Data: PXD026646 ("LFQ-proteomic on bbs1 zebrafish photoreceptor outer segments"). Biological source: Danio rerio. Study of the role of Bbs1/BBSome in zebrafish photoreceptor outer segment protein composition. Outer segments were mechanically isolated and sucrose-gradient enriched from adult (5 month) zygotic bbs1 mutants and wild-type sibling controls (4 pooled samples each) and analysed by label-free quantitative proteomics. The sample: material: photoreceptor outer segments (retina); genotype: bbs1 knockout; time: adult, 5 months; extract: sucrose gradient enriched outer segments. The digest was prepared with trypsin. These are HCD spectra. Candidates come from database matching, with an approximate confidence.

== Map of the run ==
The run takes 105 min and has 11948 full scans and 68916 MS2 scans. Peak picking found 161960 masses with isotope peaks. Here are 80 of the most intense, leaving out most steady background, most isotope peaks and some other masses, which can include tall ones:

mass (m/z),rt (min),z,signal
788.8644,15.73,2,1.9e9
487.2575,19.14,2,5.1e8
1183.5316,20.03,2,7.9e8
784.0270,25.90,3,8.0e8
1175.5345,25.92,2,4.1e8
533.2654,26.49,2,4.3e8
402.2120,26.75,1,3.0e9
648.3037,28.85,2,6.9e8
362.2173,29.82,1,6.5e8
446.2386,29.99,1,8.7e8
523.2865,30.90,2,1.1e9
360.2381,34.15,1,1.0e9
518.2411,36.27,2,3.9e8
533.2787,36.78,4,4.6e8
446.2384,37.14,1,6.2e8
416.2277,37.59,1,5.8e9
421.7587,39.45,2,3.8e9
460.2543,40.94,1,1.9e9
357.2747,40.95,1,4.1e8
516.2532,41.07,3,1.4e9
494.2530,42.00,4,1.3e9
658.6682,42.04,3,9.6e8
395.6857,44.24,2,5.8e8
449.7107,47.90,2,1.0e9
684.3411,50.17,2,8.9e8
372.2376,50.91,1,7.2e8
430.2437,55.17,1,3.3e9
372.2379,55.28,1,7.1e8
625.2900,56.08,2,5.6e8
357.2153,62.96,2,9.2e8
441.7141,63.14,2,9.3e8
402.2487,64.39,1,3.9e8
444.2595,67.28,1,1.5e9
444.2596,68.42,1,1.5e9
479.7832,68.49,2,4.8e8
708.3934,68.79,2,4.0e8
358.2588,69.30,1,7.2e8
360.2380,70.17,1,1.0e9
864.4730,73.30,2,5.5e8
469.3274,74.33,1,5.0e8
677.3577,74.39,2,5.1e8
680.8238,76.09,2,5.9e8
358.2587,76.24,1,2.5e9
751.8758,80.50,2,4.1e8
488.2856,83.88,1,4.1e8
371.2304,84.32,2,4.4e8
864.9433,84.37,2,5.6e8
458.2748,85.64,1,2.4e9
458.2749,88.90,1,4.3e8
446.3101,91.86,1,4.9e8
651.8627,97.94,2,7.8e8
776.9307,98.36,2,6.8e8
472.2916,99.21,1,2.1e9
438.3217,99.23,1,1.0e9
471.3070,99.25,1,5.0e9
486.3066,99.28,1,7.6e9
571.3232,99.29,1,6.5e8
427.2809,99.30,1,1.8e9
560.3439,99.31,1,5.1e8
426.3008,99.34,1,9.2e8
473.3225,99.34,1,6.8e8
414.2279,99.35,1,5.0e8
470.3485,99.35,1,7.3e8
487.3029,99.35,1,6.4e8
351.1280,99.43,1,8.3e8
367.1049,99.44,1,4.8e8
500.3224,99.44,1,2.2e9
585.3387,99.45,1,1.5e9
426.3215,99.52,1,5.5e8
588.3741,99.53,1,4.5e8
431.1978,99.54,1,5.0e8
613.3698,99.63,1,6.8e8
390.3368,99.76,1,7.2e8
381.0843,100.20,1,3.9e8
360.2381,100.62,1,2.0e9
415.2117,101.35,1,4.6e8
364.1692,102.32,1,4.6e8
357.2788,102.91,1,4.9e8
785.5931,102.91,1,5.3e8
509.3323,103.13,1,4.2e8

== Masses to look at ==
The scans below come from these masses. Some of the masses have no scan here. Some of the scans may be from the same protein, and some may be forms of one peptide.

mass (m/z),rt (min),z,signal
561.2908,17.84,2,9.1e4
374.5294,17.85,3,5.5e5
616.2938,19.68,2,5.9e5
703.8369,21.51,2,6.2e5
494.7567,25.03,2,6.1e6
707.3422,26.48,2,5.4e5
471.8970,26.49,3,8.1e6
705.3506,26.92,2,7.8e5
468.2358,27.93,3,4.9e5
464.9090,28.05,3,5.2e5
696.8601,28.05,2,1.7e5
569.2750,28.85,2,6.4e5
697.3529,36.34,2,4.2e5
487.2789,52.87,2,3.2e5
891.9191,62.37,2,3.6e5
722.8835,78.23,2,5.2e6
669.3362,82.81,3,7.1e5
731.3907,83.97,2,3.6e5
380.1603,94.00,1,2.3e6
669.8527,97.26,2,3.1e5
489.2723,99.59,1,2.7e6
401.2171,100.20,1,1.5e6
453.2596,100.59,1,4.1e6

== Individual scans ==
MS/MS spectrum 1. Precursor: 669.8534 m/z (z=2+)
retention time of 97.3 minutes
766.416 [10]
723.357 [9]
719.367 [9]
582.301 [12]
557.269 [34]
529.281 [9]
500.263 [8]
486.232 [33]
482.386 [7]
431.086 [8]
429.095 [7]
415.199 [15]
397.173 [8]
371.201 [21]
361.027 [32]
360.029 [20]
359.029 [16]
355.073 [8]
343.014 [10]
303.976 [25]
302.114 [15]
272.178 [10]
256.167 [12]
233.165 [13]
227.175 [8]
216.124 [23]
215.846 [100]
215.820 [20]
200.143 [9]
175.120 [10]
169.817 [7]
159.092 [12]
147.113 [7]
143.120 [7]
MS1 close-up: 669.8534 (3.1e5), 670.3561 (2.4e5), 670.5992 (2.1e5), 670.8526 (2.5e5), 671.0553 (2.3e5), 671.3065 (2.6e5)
Putative peptide: none found

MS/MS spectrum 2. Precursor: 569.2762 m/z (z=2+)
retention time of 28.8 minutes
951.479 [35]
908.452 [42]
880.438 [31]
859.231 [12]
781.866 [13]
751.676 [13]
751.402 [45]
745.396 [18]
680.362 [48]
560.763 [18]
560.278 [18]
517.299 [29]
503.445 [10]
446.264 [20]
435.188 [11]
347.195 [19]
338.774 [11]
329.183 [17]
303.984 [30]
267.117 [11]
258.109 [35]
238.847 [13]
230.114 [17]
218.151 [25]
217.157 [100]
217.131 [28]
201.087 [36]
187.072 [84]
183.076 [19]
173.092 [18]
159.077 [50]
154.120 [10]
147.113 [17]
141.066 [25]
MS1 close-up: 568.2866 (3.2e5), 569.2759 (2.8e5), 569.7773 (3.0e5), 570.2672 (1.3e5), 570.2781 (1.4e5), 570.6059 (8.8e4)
Putative peptide: GEAEAYAVEAK (prob. 0.99)
Identified fragments:
147.113 y1
159.077 a2
173.092 internal EA-CO
183.076 internal EA-H2O
187.072 b2
201.087 internal EA
218.151 y2
230.114 a3
258.109 b3
329.183 y3-H2O
347.195 y3
435.188 internal AEAY
446.264 y4
517.299 y5
560.763 parent-NH3++
680.362 y6
751.402 y7
880.438 y8
951.479 y9

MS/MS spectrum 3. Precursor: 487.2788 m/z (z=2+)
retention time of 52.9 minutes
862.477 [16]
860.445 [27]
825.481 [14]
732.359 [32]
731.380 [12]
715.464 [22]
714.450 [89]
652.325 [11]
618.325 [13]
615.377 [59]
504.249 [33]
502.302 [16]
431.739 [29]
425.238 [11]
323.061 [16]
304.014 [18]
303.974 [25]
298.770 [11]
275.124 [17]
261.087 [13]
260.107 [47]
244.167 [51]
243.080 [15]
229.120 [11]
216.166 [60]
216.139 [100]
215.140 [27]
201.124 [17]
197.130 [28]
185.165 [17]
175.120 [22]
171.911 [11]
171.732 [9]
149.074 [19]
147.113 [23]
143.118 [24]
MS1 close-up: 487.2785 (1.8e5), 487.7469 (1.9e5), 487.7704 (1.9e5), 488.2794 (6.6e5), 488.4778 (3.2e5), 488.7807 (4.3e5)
Putative peptide: MQVLVVER (prob. 0.85); or something unlisted (prob. 0.15)
Identified fragments:
175.120 y1
243.080 b2-NH3
260.107 b2
502.302 y4
615.377 y5
714.450 y6
825.481 y7-NH3

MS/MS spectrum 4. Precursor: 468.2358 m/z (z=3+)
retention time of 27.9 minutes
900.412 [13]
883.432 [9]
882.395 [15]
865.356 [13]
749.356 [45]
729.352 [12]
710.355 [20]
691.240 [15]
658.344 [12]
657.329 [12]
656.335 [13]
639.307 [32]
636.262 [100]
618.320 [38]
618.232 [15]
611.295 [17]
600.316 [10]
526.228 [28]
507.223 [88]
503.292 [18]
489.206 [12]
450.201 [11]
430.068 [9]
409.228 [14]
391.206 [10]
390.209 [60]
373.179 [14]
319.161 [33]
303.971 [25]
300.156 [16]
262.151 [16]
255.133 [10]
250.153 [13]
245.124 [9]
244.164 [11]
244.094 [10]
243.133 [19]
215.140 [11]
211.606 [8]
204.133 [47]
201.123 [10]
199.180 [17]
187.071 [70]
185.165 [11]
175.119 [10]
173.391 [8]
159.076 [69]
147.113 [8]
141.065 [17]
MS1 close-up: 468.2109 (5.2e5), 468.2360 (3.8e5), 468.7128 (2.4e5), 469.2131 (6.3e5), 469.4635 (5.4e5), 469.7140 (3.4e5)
Putative peptide: EERELQDIQSR (prob. 0.99)
Identified fragments:
175.119 y1
245.124 y2-NH3
262.151 y2
373.179 y3-NH3
390.209 y3
503.292 y4
526.228 b4-H2O
618.320 y5
639.307 b5-H2O
729.352 y6-NH3
882.395 b7-H2O
900.412 b7

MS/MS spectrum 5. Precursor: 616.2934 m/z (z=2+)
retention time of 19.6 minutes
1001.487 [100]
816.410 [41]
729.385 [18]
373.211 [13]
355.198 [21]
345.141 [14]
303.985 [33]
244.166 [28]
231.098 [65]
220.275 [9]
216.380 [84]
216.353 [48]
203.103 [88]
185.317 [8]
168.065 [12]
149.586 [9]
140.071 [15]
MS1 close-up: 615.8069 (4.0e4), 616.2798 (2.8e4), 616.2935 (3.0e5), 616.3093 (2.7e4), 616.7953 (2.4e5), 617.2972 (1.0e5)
Putative peptide: TEGGASGAEVEPK (prob. 0.99)
Identified fragments:
203.103 a2
231.098 b2
244.166 y2
345.141 b4
355.198 y3-H2O
373.211 y3
729.385 y7
816.410 y8
1001.487 y11

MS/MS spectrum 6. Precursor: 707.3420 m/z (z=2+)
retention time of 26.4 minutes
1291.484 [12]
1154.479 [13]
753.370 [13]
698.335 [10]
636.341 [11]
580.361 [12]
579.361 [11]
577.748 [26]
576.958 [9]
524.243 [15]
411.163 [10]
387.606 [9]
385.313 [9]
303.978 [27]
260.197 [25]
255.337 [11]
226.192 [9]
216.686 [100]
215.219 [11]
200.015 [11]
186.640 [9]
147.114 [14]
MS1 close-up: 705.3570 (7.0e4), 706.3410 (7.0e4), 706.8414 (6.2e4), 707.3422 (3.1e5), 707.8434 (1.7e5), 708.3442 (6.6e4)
Putative peptide: DASHLHSYQDIK (prob. 0.90)
Identified fragments:
147.114 y1
260.197 y2
411.163 b4
524.243 b5
577.748 b10++
698.335 parent-H2O++
753.370 y6
1154.479 b10

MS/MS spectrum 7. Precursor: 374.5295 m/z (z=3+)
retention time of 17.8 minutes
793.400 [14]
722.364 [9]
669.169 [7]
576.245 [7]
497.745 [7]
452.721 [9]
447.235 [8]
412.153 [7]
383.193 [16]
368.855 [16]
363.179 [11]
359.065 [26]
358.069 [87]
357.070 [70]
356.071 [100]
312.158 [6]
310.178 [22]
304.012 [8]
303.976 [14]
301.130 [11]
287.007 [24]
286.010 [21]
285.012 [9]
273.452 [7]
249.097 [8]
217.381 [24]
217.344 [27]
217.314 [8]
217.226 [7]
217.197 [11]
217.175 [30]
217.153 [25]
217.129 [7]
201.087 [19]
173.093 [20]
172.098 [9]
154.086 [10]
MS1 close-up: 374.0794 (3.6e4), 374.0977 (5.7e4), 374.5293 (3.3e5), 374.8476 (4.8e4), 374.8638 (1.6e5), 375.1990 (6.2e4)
Putative peptide: KAEAFQHYK (prob. 0.90)
Identified fragments:
310.178 y2
312.158 b3-NH3
368.855 parent-NH3+++
383.193 b4-NH3
447.235 y3
452.721 y7-H2O++
722.364 y5
793.400 y6

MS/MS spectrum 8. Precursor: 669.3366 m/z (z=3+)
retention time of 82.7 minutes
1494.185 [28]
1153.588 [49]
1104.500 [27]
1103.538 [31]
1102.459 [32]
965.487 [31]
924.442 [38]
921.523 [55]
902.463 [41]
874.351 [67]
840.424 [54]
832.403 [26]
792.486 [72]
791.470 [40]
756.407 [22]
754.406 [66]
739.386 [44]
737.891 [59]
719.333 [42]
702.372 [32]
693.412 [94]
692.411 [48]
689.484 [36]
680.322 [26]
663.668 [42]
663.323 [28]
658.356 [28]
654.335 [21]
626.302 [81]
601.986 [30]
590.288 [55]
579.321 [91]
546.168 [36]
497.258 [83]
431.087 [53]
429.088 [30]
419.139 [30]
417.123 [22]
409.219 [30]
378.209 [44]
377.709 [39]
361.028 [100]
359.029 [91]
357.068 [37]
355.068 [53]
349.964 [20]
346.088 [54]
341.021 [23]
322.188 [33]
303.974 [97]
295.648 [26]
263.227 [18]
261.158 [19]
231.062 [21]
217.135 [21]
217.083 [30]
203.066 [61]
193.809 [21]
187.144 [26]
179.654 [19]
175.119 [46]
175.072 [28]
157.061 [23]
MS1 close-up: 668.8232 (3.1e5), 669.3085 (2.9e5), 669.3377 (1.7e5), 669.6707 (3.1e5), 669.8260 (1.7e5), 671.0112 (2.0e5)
Putative peptide: SDSEIAHIALETLEGHQR (prob. 0.99)
Identified fragments:
175.072 a2
175.119 y1
203.066 b2
419.139 b4
497.258 y4
601.986 y16+++
626.302 y5
663.668 parent-NH3+++
702.372 y12++
737.891 y13++
739.386 y6
840.424 y7
902.463 y16++
924.442 b9
1153.588 y10
Further peaks fit a co-eluting peptide: DDDAEVLGISFR, charge 2, m/z 668.82; its peaks: b2 231.062, y2 322.188, b3 346.088, y3 409.219, b4 417.123, b5 546.168, y5 579.321, y6 692.411

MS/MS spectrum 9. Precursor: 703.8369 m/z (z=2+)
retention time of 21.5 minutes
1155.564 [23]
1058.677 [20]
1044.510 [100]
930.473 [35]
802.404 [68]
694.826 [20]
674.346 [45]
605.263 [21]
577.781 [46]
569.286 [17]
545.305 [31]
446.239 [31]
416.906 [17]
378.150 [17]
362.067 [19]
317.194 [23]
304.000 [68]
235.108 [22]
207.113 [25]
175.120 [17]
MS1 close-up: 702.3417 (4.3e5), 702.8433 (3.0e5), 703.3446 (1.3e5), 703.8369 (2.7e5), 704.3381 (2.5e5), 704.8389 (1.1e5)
Putative peptide: YAQNQQEVEAAR (prob. 0.99)
Identified fragments:
175.120 y1
207.113 a2
235.108 b2
317.194 y3
446.239 y4
545.305 y5
577.781 y10-H2O++
605.263 b5
674.346 y6
694.826 parent-H2O++
802.404 y7
930.473 y8
1044.510 y9

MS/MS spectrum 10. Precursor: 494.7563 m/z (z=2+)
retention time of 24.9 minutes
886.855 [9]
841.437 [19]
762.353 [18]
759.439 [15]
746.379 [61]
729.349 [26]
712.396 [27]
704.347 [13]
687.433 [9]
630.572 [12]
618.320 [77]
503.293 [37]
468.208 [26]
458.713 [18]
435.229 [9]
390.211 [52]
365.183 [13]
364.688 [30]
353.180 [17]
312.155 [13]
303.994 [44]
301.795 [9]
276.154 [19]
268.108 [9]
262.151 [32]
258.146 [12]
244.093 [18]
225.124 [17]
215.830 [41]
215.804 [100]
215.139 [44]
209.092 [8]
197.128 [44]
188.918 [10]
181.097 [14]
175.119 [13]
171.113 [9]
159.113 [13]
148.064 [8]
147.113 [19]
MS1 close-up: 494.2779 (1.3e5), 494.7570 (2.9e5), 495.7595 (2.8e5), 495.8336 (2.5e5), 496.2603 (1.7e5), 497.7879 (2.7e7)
Against scan 4, this peptide measures about 414.19 Da lighter. Shared peaks include scan 4's y1, y2, y3, y4 and y5.
Putative peptide: ELQDIQSR (prob. 0.99)
Identified fragments:
175.119 y1
215.139 a2
225.124 b2-H2O
244.093 internal QD
262.151 y2
353.180 b3-H2O
364.688 y6-H2O++
365.183 y6-NH3++
390.211 y3
468.208 b4-H2O
503.293 y4
618.320 y5
729.349 y6-NH3
746.379 y6

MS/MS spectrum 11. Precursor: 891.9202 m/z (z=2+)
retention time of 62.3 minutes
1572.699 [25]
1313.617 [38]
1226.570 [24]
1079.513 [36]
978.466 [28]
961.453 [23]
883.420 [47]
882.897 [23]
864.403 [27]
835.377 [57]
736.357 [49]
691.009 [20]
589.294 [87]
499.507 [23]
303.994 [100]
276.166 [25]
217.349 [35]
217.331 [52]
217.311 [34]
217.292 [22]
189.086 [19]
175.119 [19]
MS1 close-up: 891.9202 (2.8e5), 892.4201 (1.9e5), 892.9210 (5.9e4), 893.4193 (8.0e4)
Putative peptide: LPDGSSFTNQFPSETR (prob. 0.99)
Identified fragments:
175.119 y1
276.166 y2
589.294 y5
736.357 y6
835.377 y15++
883.420 parent-NH3++
961.453 y8-NH3
978.466 y8
1079.513 y9
1226.570 y10
1313.617 y11
1572.699 y14

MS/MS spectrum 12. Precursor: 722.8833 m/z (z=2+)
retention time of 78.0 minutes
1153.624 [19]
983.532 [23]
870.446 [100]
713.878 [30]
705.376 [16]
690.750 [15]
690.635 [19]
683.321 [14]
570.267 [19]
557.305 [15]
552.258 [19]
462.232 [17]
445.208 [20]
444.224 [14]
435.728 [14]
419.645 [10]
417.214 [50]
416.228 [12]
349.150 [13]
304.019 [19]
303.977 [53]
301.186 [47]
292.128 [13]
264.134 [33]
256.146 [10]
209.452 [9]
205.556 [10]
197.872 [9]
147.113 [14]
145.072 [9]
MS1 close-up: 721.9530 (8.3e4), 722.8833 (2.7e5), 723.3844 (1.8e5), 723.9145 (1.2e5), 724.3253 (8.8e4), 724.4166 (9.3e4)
Putative peptide: QYGIIPWNATPGK (prob. 0.99)
Identified fragments:
147.113 y1
264.134 a2
292.128 b2
301.186 y3
349.150 b3
435.728 y8++
444.224 b4-H2O
445.208 b4-NH3
462.232 b4
557.305 b5-H2O
570.267 internal PWNAT
713.878 parent-H2O++
870.446 y8
983.532 y9
1153.624 y11

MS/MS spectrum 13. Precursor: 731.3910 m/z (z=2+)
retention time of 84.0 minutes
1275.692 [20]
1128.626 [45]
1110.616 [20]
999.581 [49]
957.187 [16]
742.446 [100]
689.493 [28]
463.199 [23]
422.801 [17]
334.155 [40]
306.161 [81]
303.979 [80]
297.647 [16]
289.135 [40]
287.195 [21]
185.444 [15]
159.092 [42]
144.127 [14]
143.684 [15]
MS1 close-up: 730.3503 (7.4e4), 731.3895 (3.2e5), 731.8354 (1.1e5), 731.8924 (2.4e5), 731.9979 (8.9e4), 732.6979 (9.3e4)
Putative peptide: WFEGSIPAAIATAK (prob. 0.90)
Identified fragments:
159.092 immonium W
306.161 a2
334.155 b2
463.199 b3
742.446 y8
999.581 y11
1110.616 y12-H2O
1128.626 y12
1275.692 y13

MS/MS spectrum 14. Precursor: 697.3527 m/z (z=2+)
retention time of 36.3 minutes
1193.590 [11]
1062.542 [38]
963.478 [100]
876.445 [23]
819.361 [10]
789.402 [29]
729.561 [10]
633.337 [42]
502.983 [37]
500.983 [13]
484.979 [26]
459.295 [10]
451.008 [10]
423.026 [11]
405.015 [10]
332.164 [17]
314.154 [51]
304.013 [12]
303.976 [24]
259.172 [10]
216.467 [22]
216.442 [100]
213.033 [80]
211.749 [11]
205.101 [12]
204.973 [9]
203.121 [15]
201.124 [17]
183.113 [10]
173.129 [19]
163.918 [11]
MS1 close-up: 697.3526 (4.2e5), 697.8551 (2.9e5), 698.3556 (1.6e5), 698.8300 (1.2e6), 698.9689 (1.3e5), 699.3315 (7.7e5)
Putative peptide: VTMVSSGGSEIGAAK (prob. 0.90)
Identified fragments:
173.129 a2
183.113 b2-H2O
201.124 b2
314.154 b3-H2O
332.164 b3
459.295 y5
789.402 y9
876.445 y10
963.478 y11
1062.542 y12
1193.590 y13

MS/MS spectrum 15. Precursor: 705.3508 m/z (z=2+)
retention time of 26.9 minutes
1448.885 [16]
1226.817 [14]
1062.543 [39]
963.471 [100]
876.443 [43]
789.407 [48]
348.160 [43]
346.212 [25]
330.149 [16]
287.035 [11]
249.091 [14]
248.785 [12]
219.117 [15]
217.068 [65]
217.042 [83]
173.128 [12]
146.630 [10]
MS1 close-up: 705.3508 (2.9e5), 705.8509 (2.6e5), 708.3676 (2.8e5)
Compared with scan 14, this peptide measures about 16.00 Da heavier. Shared peaks include that scan's y9, y10, y11 and y12. Moved by the same mass: scan 14's b3 to 348.160.
Putative peptide: VTM[Oxidation]VSSGGSEIGAAK (prob. 0.90)
Identified fragments:
173.128 a2
249.091 internal TM[Oxidation]
330.149 b3-H2O
346.212 y4
348.160 b3
789.407 y9
876.443 y10
963.471 y11
1062.543 y12

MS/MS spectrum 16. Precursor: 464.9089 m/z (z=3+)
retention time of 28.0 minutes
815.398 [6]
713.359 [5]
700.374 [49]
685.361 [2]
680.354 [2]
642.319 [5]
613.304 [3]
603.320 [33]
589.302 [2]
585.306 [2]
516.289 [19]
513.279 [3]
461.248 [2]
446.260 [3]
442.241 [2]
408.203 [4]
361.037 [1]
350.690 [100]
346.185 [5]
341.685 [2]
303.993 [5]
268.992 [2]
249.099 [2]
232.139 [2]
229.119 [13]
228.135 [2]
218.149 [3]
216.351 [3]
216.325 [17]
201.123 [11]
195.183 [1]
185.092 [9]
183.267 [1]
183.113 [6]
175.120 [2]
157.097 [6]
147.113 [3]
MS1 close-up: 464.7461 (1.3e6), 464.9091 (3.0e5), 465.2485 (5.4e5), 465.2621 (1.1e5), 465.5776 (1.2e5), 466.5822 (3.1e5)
Against scan 2, the neutral mass is about 255.17 Da heavier. The peaks in common include scan 2's y1, y2, y4 and y6. Shifted by that mass: that scan's b2 to 442.241 (b4 here), b3 to 513.279 (b5 here).
Putative peptide: VRGEAEAYAVEAK (prob. 0.90)
Identified fragments:
147.113 y1
201.123 y2-NH3
218.149 y2
442.241 b4
446.260 y4
513.279 b5
642.319 b6
680.354 y6
685.361 a7
713.359 b7

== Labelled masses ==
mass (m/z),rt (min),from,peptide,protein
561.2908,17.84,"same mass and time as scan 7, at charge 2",KAEAFQHYK,flot1a
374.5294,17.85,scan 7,KAEAFQHYK,flot1a
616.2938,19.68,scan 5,TEGGASGAEVEPK,ubxn4
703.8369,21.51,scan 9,YAQNQQEVEAAR,ubxn4
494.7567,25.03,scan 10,ELQDIQSR,gpm6bb
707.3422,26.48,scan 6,DASHLHSYQDIK,gpm6bb
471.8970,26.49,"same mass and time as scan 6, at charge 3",DASHLHSYQDIK,gpm6bb
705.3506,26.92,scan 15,VTM[Oxidation]VSSGGSEIGAAK,flot1a
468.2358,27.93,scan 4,EERELQDIQSR,gpm6bb
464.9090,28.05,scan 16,VRGEAEAYAVEAK,flot1a
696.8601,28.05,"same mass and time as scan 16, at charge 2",VRGEAEAYAVEAK,flot1a
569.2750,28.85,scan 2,GEAEAYAVEAK,flot1a
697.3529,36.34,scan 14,VTMVSSGGSEIGAAK,flot1a
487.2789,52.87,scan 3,MQVLVVER,flot1a
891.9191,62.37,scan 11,LPDGSSFTNQFPSETR,ubxn4
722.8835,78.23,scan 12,QYGIIPWNATPGK,gpm6bb
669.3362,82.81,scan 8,SDSEIAHIALETLEGHQR,flot1a
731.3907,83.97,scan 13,WFEGSIPAAIATAK,ubxn4
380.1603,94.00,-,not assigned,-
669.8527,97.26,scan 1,not assigned,-
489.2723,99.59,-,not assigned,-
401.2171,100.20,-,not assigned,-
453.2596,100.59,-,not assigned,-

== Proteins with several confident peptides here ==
- Scans 2, 3, 7, 8, 14, 15 and 16: 6 peptides of Flotillin (flot1a, F1QEW4). These scans cover residues 92-109, 254-261, 318-330, 341-349 and 378-392 of its 423 residues.
- Scans 4, 6, 10 and 12: 4 peptides of Glycoprotein M6Bb isoform 1 (gpm6bb, A0AB13A7D1). These scans cover residues 186-198, 250-261 and 264-274 of its 283 residues.
- Scans 5, 9, 11 and 13: 4 peptides of UBX domain-containing protein 4 (ubxn4, Q6P267). These scans cover residues 3-16, 157-169, 271-282 and 314-329 of its 500 residues.